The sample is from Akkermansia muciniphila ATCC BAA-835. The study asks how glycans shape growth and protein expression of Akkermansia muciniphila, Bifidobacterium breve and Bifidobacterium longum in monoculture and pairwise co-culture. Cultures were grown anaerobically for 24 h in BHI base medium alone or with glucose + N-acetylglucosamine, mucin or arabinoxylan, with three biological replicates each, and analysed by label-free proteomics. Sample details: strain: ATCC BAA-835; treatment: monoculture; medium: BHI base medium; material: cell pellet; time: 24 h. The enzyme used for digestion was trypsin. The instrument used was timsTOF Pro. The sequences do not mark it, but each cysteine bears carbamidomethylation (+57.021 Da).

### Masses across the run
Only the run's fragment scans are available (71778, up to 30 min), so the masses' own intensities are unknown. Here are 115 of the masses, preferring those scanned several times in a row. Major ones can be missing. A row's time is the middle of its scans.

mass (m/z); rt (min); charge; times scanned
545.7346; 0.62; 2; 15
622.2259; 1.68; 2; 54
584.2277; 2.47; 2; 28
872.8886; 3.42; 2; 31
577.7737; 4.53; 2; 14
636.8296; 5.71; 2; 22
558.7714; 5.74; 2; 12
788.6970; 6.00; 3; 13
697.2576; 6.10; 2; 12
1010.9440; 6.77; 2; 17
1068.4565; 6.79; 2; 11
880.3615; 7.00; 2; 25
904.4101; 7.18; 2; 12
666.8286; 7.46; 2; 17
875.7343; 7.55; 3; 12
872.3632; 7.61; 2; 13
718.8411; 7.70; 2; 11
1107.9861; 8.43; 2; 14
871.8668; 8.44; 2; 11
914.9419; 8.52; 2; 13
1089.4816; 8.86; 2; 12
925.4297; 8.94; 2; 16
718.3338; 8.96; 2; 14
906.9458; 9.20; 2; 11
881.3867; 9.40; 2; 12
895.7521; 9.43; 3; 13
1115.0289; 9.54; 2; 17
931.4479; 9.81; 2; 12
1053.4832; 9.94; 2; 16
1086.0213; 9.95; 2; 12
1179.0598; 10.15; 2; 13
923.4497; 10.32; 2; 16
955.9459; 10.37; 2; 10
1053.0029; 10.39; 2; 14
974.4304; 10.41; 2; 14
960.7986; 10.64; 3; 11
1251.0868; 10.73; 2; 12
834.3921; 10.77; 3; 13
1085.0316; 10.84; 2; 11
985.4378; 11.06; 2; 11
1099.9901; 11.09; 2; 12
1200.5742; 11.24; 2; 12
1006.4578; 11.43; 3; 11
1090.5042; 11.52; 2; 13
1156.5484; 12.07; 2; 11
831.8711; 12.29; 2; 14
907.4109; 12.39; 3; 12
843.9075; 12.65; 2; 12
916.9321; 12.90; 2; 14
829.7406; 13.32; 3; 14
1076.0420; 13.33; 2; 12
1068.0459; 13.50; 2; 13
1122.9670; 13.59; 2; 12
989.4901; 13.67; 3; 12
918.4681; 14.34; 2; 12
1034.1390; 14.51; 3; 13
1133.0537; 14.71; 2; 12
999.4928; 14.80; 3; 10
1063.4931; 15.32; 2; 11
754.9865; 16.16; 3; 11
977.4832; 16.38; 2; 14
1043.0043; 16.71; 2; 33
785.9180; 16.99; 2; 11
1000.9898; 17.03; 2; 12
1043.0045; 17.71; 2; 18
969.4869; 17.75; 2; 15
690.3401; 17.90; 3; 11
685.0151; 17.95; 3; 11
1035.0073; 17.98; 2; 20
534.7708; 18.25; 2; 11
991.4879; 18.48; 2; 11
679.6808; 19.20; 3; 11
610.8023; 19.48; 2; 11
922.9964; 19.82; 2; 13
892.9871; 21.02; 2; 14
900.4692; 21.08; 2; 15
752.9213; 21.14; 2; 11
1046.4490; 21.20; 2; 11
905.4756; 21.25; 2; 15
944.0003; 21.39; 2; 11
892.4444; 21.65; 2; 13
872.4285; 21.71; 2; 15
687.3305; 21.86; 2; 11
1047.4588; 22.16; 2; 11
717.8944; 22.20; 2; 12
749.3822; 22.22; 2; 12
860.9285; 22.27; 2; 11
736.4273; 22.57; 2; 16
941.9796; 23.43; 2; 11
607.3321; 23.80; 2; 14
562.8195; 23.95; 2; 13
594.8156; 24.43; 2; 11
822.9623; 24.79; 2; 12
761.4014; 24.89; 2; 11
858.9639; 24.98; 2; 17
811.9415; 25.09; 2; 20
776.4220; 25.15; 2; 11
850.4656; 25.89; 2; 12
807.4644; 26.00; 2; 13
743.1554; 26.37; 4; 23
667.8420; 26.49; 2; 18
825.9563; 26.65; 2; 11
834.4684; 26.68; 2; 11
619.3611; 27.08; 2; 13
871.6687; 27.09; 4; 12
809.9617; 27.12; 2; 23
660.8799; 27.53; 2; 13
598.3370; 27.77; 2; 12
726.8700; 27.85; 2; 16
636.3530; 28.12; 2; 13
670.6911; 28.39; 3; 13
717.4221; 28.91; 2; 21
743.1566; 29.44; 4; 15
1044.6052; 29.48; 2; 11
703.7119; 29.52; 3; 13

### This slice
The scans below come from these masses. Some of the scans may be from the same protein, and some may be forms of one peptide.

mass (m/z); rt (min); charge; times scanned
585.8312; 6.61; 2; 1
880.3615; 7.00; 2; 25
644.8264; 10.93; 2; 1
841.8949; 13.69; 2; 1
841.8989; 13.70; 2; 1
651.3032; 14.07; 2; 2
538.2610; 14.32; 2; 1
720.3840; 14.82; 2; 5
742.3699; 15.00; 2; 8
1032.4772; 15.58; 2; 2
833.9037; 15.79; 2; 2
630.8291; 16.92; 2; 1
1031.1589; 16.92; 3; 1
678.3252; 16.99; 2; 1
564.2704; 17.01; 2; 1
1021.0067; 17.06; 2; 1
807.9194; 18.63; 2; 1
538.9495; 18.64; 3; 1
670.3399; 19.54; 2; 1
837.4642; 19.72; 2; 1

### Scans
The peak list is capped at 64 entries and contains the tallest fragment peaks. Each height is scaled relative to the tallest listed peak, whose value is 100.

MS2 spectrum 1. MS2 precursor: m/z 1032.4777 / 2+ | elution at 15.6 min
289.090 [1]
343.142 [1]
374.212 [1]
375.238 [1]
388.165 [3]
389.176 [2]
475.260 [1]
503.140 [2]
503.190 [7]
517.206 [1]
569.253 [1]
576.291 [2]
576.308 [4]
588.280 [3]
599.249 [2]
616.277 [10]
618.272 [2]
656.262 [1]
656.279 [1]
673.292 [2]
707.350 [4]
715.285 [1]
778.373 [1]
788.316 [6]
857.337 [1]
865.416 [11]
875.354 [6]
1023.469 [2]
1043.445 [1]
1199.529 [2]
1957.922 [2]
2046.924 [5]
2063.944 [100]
Proposed peptide: CQVDLGDSPAGVSAMTTAQR (confident, 99%)
Source protein: Glycoside hydrolase family 95 (Amuc_0186, B2UM81)
Ions assigned:
374.212  y3+
475.260  y4+
576.308  y5+
707.350  y6+
778.373  y7+
865.416  y8+
388.165  b3+
503.190  b4+
616.277  b5+
673.292  b6+
788.316  b7+
875.354  b8+
1043.445  b10+
1199.529  b12+
599.249  b5-NH3+
656.279  b6-NH3+
857.337  b8-H2O+
588.280  a5+
1023.469  p-H2O++
2063.944  p+

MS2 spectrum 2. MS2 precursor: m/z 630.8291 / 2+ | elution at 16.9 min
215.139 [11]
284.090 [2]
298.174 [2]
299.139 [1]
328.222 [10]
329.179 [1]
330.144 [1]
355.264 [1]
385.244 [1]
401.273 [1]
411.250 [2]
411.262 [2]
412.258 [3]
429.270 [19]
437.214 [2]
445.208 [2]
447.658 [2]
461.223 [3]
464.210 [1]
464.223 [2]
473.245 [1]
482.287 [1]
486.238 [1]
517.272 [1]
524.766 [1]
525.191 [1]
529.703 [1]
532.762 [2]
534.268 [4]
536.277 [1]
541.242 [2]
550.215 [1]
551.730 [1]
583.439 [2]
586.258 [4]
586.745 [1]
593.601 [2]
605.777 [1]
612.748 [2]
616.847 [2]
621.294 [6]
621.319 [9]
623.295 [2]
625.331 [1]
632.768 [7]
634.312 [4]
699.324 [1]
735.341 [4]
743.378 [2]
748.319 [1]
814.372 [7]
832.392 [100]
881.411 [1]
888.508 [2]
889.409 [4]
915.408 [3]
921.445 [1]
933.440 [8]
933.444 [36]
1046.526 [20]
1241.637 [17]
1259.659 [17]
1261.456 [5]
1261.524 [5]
Proposed peptide: TLITPNSPFDR (confident, 99%)
Source protein: Cytochrome-c peroxidase (Amuc_1091, B2UR32)
Ions assigned:
437.214  y3+
534.268  y4+
621.294  y5+
735.341  y6+
832.392  y7+
933.444  y8+
1046.526  y9+
215.139  b2+
328.222  b3+
429.270  b4+
814.372  y7-H2O+
411.262  b4-H2O+
401.273  a4+

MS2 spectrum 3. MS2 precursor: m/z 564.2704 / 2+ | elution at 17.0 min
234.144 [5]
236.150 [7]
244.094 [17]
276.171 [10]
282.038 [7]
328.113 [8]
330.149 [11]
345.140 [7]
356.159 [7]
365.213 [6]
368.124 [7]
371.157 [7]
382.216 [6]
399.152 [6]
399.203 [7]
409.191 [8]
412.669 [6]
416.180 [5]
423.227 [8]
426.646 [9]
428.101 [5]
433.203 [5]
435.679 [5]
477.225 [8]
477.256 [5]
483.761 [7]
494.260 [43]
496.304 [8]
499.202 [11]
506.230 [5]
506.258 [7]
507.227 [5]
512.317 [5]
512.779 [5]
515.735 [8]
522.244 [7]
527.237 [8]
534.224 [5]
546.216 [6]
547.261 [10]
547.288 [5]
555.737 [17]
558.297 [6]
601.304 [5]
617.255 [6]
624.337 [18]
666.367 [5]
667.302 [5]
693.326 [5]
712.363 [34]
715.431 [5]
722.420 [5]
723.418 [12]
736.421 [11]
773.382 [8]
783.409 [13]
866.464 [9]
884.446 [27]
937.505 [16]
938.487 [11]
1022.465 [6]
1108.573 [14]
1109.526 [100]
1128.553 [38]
Proposed peptide: QDTAFAAEFK (confident, 99%)
Source protein: Cytochrome-c peroxidase (Amuc_1091, B2UR32)
Ions assigned:
423.227  y3+
494.260  y4+
712.363  y6+
783.409  y7+
884.446  y8+
244.094  b2+
345.140  b3+
416.180  b4+
276.171  y2-H2O+
547.288  y5-H2O+
328.113  b3-NH3+
399.152  b4-NH3+
546.216  b5-NH3+
617.255  b6-NH3+

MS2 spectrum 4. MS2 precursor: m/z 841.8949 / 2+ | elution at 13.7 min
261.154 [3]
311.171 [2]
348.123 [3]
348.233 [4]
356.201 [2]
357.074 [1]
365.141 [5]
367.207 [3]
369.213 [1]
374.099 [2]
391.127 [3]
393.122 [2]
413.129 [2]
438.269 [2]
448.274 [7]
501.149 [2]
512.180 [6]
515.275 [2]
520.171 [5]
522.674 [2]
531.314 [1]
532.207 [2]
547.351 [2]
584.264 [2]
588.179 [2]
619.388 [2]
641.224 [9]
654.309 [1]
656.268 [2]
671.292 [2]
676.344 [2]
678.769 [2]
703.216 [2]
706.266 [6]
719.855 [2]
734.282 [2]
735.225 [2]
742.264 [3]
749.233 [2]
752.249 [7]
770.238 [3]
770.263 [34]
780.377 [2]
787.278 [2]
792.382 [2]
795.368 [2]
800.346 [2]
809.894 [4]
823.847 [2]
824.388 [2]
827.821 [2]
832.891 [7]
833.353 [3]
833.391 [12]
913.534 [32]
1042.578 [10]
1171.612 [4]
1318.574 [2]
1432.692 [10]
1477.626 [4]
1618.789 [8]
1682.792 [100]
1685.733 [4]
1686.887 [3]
Proposed peptide: SYNM(+15.99)EEPPTAVTLSK (confident, 99%)
Source protein: Cytochrome-c peroxidase (Amuc_1091, B2UR32)
Ions assigned:
448.274  y4+
547.351  y5+
913.534  y9+
1042.578  y10+
1171.612  y11+
1432.692  y13+
365.141  b3+
512.180  b4+
641.224  b5+
770.263  b6+
348.123  b3-NH3+
706.266  b6-CH4SO+
752.249  b6-H2O+
1318.574  b12-H2O+
742.264  a6+
809.894  p-CH4SO++
832.891  p-H2O++
833.391  p-NH3++
1682.792  p+
369.213  int PTAV
391.127  int NM(+15.99)E
520.171  int NM(+15.99)EE

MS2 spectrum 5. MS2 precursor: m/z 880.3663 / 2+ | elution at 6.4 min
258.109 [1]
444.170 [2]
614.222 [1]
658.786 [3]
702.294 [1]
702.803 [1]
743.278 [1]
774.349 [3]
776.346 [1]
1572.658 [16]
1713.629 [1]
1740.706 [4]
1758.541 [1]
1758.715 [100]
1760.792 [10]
Proposed peptide: unidentified

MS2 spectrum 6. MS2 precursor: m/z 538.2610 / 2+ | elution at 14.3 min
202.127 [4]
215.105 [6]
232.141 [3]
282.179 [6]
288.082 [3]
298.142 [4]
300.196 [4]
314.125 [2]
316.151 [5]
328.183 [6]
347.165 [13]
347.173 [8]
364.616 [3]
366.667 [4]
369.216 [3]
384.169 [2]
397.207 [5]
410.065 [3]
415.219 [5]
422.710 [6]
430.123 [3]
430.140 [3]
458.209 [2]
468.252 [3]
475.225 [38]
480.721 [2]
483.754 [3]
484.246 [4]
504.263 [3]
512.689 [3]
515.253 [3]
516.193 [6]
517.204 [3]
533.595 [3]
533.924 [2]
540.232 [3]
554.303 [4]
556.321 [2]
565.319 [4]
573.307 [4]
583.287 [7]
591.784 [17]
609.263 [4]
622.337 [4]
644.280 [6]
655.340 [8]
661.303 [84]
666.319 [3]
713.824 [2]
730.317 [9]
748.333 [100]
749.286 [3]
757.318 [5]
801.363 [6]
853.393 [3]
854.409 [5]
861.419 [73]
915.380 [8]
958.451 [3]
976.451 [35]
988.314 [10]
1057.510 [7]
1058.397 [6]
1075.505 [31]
Proposed peptide: VDLSWQDGR (confident, 99%)
Source protein: Glycoside hydrolase family 95 (Amuc_0186, B2UM81)
Ions assigned:
232.141  y2+
347.165  y3+
475.225  y4+
661.303  y5+
748.333  y6+
861.419  y7+
976.451  y8+
215.105  b2+
328.183  b3+
415.219  b4+
644.280  y5-NH3+
730.317  y6-H2O+
958.451  y8-H2O+
397.207  b4-H2O+
583.287  b5-H2O+
300.196  a3+
298.142  int DLS-H2O
316.151  int DLS
517.204  int SWQD

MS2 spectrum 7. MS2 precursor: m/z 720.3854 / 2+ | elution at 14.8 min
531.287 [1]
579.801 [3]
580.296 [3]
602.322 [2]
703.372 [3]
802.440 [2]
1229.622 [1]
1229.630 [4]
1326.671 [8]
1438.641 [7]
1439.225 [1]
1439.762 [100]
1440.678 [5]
Proposed peptide: IPAPMQVTASTPAR (confident, 99%)
Source protein: Glycoside hydrolase family 95 (Amuc_0186, B2UM81)
Ions assigned:
531.287  y5+
602.322  y6+
703.372  y7+
802.440  y8+
579.801  y11++
1229.630  y12+
1326.671  y13+
1439.762  p+

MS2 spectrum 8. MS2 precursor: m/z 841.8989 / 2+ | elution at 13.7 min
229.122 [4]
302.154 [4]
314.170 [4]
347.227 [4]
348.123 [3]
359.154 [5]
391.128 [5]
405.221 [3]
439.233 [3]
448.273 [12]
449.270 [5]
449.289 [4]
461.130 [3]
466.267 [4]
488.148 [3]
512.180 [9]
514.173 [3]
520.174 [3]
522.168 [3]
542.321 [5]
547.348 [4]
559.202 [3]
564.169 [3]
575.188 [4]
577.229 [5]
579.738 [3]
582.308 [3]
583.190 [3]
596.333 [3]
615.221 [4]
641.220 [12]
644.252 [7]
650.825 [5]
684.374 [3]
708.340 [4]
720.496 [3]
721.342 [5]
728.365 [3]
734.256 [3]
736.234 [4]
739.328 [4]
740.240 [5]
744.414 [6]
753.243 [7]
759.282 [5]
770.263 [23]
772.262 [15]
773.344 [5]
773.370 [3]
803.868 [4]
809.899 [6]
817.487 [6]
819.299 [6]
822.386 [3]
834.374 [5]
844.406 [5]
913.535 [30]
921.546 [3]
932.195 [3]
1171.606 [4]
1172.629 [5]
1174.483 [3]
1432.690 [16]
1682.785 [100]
The same precursor as scan 4 and at about the same time. The peaks in common include that scan's b4+, b5+, b6+, y4+, y5+, y9+, y11+ and y13+.
Proposed peptide: SYNM(+15.99)EEPPTAVTLSK (confident, 99%)
Source protein: Cytochrome-c peroxidase (Amuc_1091, B2UR32)
Ions assigned:
347.227  y3+
448.273  y4+
547.348  y5+
913.535  y9+
1171.606  y11+
1432.690  y13+
512.180  b4+
641.220  b5+
770.263  b6+
650.825  y12-H2O++
708.340  y13-NH3++
348.123  b3-NH3+
753.243  b6-NH3+
809.899  p-CH4SO++
1682.785  p+
391.128  int NM(+15.99)E
466.267  int PPTAV

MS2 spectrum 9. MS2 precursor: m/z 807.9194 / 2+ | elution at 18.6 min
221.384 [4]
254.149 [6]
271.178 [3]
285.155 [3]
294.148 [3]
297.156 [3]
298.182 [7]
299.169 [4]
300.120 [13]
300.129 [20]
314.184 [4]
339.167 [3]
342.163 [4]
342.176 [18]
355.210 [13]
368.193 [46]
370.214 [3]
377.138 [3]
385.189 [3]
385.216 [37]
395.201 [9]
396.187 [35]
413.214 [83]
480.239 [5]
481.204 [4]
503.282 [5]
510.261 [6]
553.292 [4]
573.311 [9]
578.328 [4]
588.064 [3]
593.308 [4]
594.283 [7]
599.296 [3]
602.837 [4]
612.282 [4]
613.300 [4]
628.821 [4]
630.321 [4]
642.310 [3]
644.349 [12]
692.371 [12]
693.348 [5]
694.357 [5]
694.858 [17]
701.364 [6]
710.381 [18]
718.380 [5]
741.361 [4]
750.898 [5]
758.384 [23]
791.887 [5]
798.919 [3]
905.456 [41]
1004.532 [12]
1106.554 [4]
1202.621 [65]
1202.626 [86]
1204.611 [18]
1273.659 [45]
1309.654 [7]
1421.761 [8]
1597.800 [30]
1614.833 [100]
Proposed peptide: GGINAPTVFNAAFHAK (confident, 99%)
Source protein: Cytochrome-c peroxidase (Amuc_1091, B2UR32)
Ions assigned:
355.210  y3+
573.311  y5+
644.349  y6+
758.384  y7+
905.456  y8+
1004.532  y9+
553.292  y10++
1202.626  y11+
1273.659  y12+
694.357  y13++
750.898  y14++
342.176  b4+
413.214  b5+
510.261  b6+
710.381  b8+
741.361  y7-NH3+
628.821  y12-NH3++
395.201  b5-H2O+
396.187  b5-NH3+
593.308  b7-H2O+
594.283  b7-NH3+
692.371  b8-H2O+
693.348  b8-NH3+
385.216  a5+
798.919  p-H2O++
1614.833  p+
285.155  int GIN
299.169  int INA
630.321  int PTVFNA

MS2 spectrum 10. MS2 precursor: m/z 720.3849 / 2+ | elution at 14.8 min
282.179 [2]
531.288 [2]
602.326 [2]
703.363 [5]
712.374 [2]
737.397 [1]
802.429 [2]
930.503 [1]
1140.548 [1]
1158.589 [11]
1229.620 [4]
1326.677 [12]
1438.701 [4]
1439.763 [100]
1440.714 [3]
The same precursor as scan 7 and at about the same time. Recurring here: scan 7's y5+, y6+, y7+, y8+, y12+ and y13+.
Proposed peptide: IPAPMQVTASTPAR (confident, 99%)
Source protein: Glycoside hydrolase family 95 (Amuc_0186, B2UM81)
Ions assigned:
531.288  y5+
602.326  y6+
703.363  y7+
802.429  y8+
930.503  y9+
1158.589  y11+
1229.620  y12+
1326.677  y13+
282.179  b3+
737.397  b7+
1439.763  p+

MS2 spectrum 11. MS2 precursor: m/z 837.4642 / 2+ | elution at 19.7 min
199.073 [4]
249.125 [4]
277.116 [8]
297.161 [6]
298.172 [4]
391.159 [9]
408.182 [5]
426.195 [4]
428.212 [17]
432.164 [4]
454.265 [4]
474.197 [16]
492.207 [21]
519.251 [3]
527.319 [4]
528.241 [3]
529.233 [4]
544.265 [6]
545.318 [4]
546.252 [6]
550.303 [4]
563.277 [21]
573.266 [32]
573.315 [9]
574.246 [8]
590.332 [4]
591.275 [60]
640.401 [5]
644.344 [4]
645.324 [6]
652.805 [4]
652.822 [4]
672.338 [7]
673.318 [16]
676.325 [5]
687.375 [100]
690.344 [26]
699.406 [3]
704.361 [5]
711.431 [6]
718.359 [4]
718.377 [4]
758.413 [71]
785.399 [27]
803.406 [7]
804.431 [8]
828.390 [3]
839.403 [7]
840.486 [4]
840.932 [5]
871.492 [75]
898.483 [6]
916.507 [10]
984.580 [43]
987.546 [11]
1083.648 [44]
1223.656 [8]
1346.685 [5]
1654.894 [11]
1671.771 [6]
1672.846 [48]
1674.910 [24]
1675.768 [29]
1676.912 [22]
Proposed peptide: FENTVVILAPGASVTR (confident, 99%)
Source protein: Glycoside hydrolase family 95 (Amuc_0186, B2UM81)
Ions assigned:
687.375  y7+
758.413  y8+
871.492  y9+
984.580  y10+
1083.648  y11+
699.406  y14++
277.116  b2+
391.159  b3+
492.207  b4+
591.275  b5+
690.344  b6+
916.507  b8+
987.546  b9+
474.197  b4-H2O+
573.266  b5-H2O+
574.246  b5-NH3+
672.338  b6-H2O+
673.318  b6-NH3+
249.125  a2+
563.277  a5+

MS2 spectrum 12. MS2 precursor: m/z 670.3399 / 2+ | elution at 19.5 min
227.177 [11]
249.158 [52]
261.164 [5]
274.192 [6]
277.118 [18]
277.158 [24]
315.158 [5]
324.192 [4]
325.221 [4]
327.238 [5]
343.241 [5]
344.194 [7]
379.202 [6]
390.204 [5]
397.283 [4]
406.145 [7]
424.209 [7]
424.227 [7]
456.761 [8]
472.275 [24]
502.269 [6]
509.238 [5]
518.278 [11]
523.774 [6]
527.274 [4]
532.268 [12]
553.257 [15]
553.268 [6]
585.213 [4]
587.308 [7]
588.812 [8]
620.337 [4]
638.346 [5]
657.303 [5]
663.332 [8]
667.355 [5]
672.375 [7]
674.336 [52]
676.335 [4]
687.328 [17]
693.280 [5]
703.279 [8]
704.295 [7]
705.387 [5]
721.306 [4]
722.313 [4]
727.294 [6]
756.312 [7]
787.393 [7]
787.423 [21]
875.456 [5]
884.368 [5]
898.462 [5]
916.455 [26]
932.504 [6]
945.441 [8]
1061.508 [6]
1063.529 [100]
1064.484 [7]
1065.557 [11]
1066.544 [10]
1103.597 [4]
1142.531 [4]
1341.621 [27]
Proposed peptide: YIFELSDEPVK (confident, 99%)
Source protein: Uncharacterized protein (Amuc_0226, B2UMC0)
Ions assigned:
343.241  y3+
472.275  y4+
587.308  y5+
674.336  y6+
787.423  y7+
916.455  y8+
1063.529  y9+
532.268  y9++
588.812  y10++
277.158  b2+
424.227  b3+
553.268  b4+
657.303  y6-NH3+
898.462  y8-H2O+
249.158  a2+
277.118  int FE
390.204  int IFE

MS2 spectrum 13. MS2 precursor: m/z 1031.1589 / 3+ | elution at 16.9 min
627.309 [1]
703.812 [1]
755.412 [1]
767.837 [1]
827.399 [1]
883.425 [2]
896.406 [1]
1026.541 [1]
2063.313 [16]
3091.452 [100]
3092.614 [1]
Proposed peptide: AANLQEQAGGPPLNPVEMGYEHPDDWKK (tentative, 60%)
Source protein: Cytochrome-c peroxidase (Amuc_1091, B2UR32), if the peptide is right
Ions assigned:
767.837  y12++
627.309  b6+
883.425  b9+
3091.452  p+

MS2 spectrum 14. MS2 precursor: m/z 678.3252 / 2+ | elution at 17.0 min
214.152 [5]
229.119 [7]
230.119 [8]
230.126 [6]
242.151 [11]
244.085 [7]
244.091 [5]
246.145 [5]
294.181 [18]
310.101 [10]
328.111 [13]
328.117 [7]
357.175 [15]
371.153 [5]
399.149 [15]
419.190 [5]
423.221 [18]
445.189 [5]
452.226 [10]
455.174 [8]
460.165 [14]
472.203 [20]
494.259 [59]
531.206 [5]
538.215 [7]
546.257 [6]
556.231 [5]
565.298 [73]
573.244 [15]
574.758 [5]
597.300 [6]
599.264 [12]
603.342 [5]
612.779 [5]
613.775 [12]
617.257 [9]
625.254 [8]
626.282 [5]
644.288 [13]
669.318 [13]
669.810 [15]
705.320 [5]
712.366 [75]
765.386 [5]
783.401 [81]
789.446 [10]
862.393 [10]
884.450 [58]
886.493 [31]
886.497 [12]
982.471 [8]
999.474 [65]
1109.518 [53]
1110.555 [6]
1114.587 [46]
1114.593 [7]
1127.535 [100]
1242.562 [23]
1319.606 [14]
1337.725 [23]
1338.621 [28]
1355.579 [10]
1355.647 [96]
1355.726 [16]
Compared with scan 3, the neutral mass is about 228.11 Da heavier. Shared peaks include scan 3's y3+, y4+, y6+, y7+ and y8+. Shifted by that mass: that scan's b2+ to 472.203 (b4+ here), b4+ to 644.288 (b6+ here).
Proposed peptide: LDQDTAFAAEFK (confident, 99%)
Source protein: Cytochrome-c peroxidase (Amuc_1091, B2UR32)
Ions assigned:
294.181  y2+
423.221  y3+
494.259  y4+
565.298  y5+
712.366  y6+
783.401  y7+
884.450  y8+
999.474  y9+
1127.535  y10+
1242.562  y11+
229.119  b2+
357.175  b3+
472.203  b4+
644.288  b6+
862.393  b8+
765.386  y7-H2O+
1109.518  y10-H2O+
612.779  y11-H2O++
455.174  b4-NH3+
626.282  b6-H2O+
669.318  p-H2O++
669.810  p-NH3++
1355.647  p+
244.091  int DQ
419.190  int FAAE
460.165  int DQDT
Another precursor seems to contribute: QLPMPSVSGAQIK, 2+, precursor 678.37. Ions: b2+ 242.151, y6+ 603.342, y8+ 789.446, y9+ 886.497, y11+ 1114.593

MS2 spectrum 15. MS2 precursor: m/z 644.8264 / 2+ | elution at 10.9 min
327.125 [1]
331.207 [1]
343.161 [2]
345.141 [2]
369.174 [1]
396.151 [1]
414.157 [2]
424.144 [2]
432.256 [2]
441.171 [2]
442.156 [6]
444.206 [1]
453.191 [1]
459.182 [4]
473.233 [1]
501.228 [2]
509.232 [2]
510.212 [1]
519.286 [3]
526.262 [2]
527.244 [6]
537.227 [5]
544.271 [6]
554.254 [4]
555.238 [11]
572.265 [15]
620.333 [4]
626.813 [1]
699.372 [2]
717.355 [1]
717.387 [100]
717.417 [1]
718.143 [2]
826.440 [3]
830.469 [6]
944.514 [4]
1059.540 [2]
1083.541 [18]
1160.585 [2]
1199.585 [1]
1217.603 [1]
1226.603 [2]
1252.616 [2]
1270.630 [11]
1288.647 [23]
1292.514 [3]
Proposed peptide: AGTDNLPTSTGVR (confident, 99%)
Source protein: Cytochrome-c peroxidase (Amuc_1091, B2UR32)
Ions assigned:
331.207  y3+
432.256  y4+
519.286  y5+
620.333  y6+
717.387  y7+
830.469  y8+
944.514  y9+
1059.540  y10+
1160.585  y11+
1217.603  y12+
345.141  b4+
459.182  b5+
572.265  b6+
699.372  y7-H2O+
327.125  b4-H2O+
441.171  b5-H2O+
442.156  b5-NH3+
554.254  b6-H2O+
555.238  b6-NH3+
544.271  a6+
1288.647  p+
343.161  int DNL
444.206  int TDNL

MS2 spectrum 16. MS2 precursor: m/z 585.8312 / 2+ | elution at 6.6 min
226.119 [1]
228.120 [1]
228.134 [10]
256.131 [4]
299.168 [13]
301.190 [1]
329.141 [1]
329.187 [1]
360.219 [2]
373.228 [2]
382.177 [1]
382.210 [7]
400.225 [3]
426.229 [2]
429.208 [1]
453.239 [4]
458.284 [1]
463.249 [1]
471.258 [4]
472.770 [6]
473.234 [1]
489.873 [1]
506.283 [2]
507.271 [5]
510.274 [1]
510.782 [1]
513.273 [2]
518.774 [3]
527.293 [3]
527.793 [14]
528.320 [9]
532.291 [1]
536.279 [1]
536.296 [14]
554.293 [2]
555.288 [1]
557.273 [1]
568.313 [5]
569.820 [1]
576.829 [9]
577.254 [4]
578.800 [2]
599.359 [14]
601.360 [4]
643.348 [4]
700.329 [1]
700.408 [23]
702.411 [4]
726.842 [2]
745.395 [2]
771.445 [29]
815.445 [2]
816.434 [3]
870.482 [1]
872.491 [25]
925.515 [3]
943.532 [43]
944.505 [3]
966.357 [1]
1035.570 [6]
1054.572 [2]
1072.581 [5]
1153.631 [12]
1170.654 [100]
Proposed peptide: VQATATAARPGK (confident, 99%)
Source protein: Glycoside hydrolase family 95 (Amuc_0186, B2UM81)
Ions assigned:
301.190  y3+
528.320  y5+
599.359  y6+
700.408  y7+
771.445  y8+
872.491  y9+
943.532  y10+
536.296  y11++
228.134  b2+
299.168  b3+
400.225  b4+
471.258  b5+
643.348  b7+
870.482  b9+
925.515  y10-H2O+
1054.572  y11-NH3+
527.293  y11-H2O++
527.793  y11-NH3++
382.210  b4-H2O+
453.239  b5-H2O+
554.293  b6-H2O+
555.288  b6-NH3+
576.829  p-H2O++
1170.654  p+

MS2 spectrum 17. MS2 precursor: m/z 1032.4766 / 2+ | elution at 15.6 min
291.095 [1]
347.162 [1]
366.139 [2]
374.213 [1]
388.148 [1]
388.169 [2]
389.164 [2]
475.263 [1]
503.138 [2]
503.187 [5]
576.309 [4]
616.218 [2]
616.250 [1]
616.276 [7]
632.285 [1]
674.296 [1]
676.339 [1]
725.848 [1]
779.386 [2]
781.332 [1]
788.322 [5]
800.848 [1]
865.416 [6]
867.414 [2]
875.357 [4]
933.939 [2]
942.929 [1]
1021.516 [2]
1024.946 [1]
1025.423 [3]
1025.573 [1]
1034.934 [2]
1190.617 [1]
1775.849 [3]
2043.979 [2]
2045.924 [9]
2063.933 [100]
The same precursor as scan 1 and at about the same time. Shared peaks include that scan's b4+, b5+, b7+, b8+, y3+, y4+, y5+ and y8+.
Proposed peptide: CQVDLGDSPAGVSAMTTAQR (confident, 99%)
Source protein: Glycoside hydrolase family 95 (Amuc_0186, B2UM81)
Ions assigned:
374.213  y3+
475.263  y4+
576.309  y5+
865.416  y8+
1021.516  y10+
1775.849  y18+
388.169  b3+
503.187  b4+
616.276  b5+
788.322  b7+
875.357  b8+
1025.423  b10-H2O+
2063.933  p+

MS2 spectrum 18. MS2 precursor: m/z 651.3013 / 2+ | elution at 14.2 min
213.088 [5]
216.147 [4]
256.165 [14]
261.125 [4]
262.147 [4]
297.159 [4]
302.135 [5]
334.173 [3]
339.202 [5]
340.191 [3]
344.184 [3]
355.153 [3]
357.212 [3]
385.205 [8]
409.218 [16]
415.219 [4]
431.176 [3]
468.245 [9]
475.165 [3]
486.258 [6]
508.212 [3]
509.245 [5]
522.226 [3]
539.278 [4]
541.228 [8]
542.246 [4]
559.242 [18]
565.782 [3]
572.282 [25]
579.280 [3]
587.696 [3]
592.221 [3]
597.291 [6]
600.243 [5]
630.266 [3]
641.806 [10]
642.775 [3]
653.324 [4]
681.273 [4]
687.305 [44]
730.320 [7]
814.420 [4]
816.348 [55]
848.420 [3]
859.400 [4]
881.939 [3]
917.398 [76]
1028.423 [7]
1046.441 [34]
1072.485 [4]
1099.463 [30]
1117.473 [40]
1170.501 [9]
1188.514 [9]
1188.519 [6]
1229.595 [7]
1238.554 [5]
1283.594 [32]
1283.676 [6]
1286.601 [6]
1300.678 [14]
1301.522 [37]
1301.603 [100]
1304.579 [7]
Proposed peptide: LAAETEDYFSR (confident, 99%)
Source protein: Glycoside hydrolase family 95 (Amuc_0186, B2UM81)
Ions assigned:
262.147  y2+
409.218  y3+
572.282  y4+
687.305  y5+
816.348  y6+
917.398  y7+
1046.441  y8+
1117.473  y9+
559.242  y9++
1188.519  y10+
256.165  b3+
385.205  b4+
486.258  b5+
730.320  b7+
1028.423  y8-H2O+
1099.463  y9-H2O+
1170.501  y10-H2O+
468.245  b5-H2O+
597.291  b6-H2O+
357.212  a4+
1301.603  p+
302.135  int AET
431.176  int AETE
475.165  int ETED

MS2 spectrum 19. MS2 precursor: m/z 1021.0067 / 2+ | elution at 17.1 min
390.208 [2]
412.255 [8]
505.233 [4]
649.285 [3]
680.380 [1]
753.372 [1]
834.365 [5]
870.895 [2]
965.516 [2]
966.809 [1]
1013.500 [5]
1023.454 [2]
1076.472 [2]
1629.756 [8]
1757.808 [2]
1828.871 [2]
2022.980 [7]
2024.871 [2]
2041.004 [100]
Proposed peptide: IVAQPNGWVLEGQGSN(+0.98)GGTR (fairly confident, 90%)
Source protein: Glycoside hydrolase family 95 (Amuc_0186, B2UM81)
Ions assigned:
390.208  y4+
505.233  y5+
649.285  y7+
834.365  y9+
1629.756  y16+
1757.808  y17+
1828.871  y18+
412.255  b4+
965.516  b9+
870.895  y17-NH3++
2041.004  p+

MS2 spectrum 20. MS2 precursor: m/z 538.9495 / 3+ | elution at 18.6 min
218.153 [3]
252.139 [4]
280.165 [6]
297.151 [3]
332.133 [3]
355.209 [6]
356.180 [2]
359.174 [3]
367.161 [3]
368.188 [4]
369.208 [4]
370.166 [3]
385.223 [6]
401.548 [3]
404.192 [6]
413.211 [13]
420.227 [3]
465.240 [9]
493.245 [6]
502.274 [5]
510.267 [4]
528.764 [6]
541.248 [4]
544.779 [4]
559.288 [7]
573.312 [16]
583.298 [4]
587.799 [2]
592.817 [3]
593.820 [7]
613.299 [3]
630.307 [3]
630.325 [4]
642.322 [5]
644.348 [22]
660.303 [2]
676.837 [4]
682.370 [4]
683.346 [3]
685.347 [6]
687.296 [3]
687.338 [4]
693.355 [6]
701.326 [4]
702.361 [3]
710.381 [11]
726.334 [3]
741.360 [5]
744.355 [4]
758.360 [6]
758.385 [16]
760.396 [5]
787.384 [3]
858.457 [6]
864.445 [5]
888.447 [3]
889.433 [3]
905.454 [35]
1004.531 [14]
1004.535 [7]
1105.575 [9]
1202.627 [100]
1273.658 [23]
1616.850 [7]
Same neutral mass as scan 9, at another charge and at about the same time. Shared peaks include scan 9's y3+, y5+, y6+, y7+, y8+, y9+, y11+ and y12+.
Proposed peptide: GGINAPTVFNAAFHAK (confident, 99%)
Source protein: Cytochrome-c peroxidase (Amuc_1091, B2UR32)
Ions assigned:
218.153  y2+
355.209  y3+
502.274  y4+
573.312  y5+
644.348  y6+
758.385  y7+
905.454  y8+
1004.531  y9+
1105.575  y10+
1202.627  y11+
1273.658  y12+
413.211  b5+
510.267  b6+
710.381  b8+
741.360  y7-NH3+
888.447  y8-NH3+
544.779  y10-NH3++
592.817  y11-H2O++
685.347  y13-H2O++
493.245  b6-NH3+
693.355  b8-NH3+
404.192  int FNAA
559.288  int PTVFN
630.325  int PTVFNA

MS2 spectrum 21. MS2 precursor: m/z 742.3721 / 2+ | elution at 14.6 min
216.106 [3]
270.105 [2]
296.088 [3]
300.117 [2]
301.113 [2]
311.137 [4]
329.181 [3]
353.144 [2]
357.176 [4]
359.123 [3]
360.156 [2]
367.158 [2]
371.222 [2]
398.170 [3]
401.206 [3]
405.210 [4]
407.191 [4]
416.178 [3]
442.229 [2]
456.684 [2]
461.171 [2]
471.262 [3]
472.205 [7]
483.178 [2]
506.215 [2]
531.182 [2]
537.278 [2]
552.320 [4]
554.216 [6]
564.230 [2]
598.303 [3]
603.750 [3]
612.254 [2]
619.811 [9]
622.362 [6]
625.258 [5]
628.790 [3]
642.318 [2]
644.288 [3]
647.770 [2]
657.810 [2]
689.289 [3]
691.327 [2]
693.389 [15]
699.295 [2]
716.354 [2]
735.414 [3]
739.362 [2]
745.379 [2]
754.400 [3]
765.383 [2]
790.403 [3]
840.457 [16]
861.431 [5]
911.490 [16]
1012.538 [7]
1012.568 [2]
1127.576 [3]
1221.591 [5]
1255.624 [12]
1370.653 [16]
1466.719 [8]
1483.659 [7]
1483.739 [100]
Against scan 14, this peptide measures about 128.09 Da heavier. Recurring here: scan 14's b3+, b4+ and b6+. Moved by the same mass: that scan's y4+ to 622.362 (y5+ here), y5+ to 693.389 (y6+ here), y6+ to 840.457 (y7+ here), y7+ to 911.490 (y8+ here), y8+ to 1012.538 (y9+ here).
Proposed peptide: LDQDTAFAAEFKK (confident, 99%)
Source protein: Cytochrome-c peroxidase (Amuc_1091, B2UR32)
Ions assigned:
622.362  y5+
693.389  y6+
840.457  y7+
911.490  y8+
1012.538  y9+
1127.576  y10+
1255.624  y11+
1370.653  y12+
357.176  b3+
472.205  b4+
644.288  b6+
619.811  y11-NH3++
329.181  a3+
1483.739  p+
405.210  int EFK
416.178  int QDTA

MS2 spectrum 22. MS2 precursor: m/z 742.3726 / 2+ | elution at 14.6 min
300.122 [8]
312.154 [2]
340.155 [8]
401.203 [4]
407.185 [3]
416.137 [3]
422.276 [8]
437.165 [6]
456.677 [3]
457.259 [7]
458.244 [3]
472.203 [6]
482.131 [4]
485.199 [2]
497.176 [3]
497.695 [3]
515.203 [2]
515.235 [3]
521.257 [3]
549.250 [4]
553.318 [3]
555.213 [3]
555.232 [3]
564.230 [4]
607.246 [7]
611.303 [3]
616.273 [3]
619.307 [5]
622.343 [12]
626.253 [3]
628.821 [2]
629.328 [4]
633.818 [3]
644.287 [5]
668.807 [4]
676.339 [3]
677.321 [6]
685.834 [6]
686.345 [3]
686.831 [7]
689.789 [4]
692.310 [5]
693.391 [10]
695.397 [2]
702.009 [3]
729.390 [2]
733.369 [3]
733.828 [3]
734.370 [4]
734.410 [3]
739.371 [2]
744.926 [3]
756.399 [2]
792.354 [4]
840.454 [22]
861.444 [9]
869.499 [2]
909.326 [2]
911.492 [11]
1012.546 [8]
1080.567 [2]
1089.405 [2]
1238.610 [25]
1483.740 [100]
Same precursor as scan 21 and at about the same time. The peaks in common include that scan's b4+, b6+, y6+, y7+, y8+ and y9+.
Proposed peptide: LDQDTAFAAEFKK (confident, 99%)
Source protein: Cytochrome-c peroxidase (Amuc_1091, B2UR32)
Ions assigned:
422.276  y3+
693.391  y6+
840.454  y7+
911.492  y8+
1012.546  y9+
685.834  y12++
472.203  b4+
644.287  b6+
1238.610  y11-NH3+
619.307  y11-H2O++
677.321  y12-NH3++
733.369  p-H2O++
1483.740  p+

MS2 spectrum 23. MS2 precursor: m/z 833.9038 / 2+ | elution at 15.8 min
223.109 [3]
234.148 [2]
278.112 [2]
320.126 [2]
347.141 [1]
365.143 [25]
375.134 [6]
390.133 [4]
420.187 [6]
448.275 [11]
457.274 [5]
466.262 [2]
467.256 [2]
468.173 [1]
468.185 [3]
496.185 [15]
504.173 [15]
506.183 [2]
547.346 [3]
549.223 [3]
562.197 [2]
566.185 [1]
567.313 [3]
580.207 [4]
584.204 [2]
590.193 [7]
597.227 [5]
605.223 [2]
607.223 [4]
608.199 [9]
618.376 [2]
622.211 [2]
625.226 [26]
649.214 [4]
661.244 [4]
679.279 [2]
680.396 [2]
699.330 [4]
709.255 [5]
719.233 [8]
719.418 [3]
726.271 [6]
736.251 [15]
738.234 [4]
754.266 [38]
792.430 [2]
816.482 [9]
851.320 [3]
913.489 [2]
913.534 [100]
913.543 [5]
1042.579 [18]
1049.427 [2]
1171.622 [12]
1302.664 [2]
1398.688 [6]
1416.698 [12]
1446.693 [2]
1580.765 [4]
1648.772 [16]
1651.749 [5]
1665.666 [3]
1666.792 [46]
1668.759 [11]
Against scan 4, this peptide measures about 15.98 Da lighter. Recurring here: scan 4's b3+, y4+, y5+, y9+, y10+ and y11+. Shifted by that mass: that scan's b5+ to 625.226, b6+ to 754.266, y13+ to 1416.698.
Proposed peptide: SYNMEEPPTAVTLSK (confident, 99%)
Source protein: Cytochrome-c peroxidase (Amuc_1091, B2UR32)
Ions assigned:
234.148  y2+
448.275  y4+
547.346  y5+
618.376  y6+
719.418  y7+
816.482  y8+
913.534  y9+
457.274  y9++
1042.579  y10+
1171.622  y11+
1302.664  y12+
1416.698  y13+
365.143  b3+
496.185  b4+
625.226  b5+
754.266  b6+
851.320  b7+
1049.427  b9+
1398.688  y13-H2O+
347.141  b3-H2O+
607.223  b5-H2O+
608.199  b5-NH3+
736.251  b6-H2O+
223.109  a2+
726.271  a6+
1666.792  p+
278.112  int YN
375.134  int NME
390.133  int MEE
466.262  int PPTAV
504.173  int NMEE
567.313  int PPTAVT

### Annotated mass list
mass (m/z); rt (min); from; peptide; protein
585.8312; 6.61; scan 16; VQATATAARPGK; Glycoside hydrolase family 95 (B2UM81)
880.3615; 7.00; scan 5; unassigned; -
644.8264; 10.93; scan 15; AGTDNLPTSTGVR; Cytochrome-c peroxidase (B2UR32)
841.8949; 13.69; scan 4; SYNM(+15.99)EEPPTAVTLSK; Cytochrome-c peroxidase (B2UR32)
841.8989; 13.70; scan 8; SYNM(+15.99)EEPPTAVTLSK; Cytochrome-c peroxidase (B2UR32)
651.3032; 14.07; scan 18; LAAETEDYFSR; Glycoside hydrolase family 95 (B2UM81)
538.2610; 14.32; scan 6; VDLSWQDGR; Glycoside hydrolase family 95 (B2UM81)
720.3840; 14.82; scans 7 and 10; IPAPMQVTASTPAR; Glycoside hydrolase family 95 (B2UM81)
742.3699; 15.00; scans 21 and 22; LDQDTAFAAEFKK; Cytochrome-c peroxidase (B2UR32)
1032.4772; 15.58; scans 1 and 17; CQVDLGDSPAGVSAMTTAQR; Glycoside hydrolase family 95 (B2UM81)
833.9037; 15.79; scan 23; SYNMEEPPTAVTLSK; Cytochrome-c peroxidase (B2UR32)
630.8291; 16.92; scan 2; TLITPNSPFDR; Cytochrome-c peroxidase (B2UR32)
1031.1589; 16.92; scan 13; AANLQEQAGGPPLNPVEMGYEHPDDWKK (uncertain); Cytochrome-c peroxidase (B2UR32), if the peptide is right
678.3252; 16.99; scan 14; LDQDTAFAAEFK; Cytochrome-c peroxidase (B2UR32)
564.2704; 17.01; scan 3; QDTAFAAEFK; Cytochrome-c peroxidase (B2UR32)
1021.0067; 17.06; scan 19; IVAQPNGWVLEGQGSN(+0.98)GGTR; Glycoside hydrolase family 95 (B2UM81)
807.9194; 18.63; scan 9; GGINAPTVFNAAFHAK; Cytochrome-c peroxidase (B2UR32)
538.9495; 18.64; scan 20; GGINAPTVFNAAFHAK; Cytochrome-c peroxidase (B2UR32)
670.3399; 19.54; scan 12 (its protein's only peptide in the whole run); YIFELSDEPVK; Uncharacterized protein (B2UMC0) (rests on one peptide)
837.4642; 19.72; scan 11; FENTVVILAPGASVTR; Glycoside hydrolase family 95 (B2UM81)

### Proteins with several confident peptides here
- Scans 1, 6, 7, 10, 11, 16, 17, 18 and 19: 7 peptides of Glycoside hydrolase family 95 (Amuc_0186, B2UM81). These scans cover residues 25-38, 201-236, 291-301, 306-325 and 739-759 of its 788 residues.
- Scans 2, 3, 4, 8, 9, 14, 15, 20, 21, 22 and 23: 7 peptides of Cytochrome-c peroxidase (Amuc_1091, B2UR32). These scans cover residues 86-100, 200-212, 216-231, 270-282 and 303-313 of its 459 residues. Scan 13 may belong here too.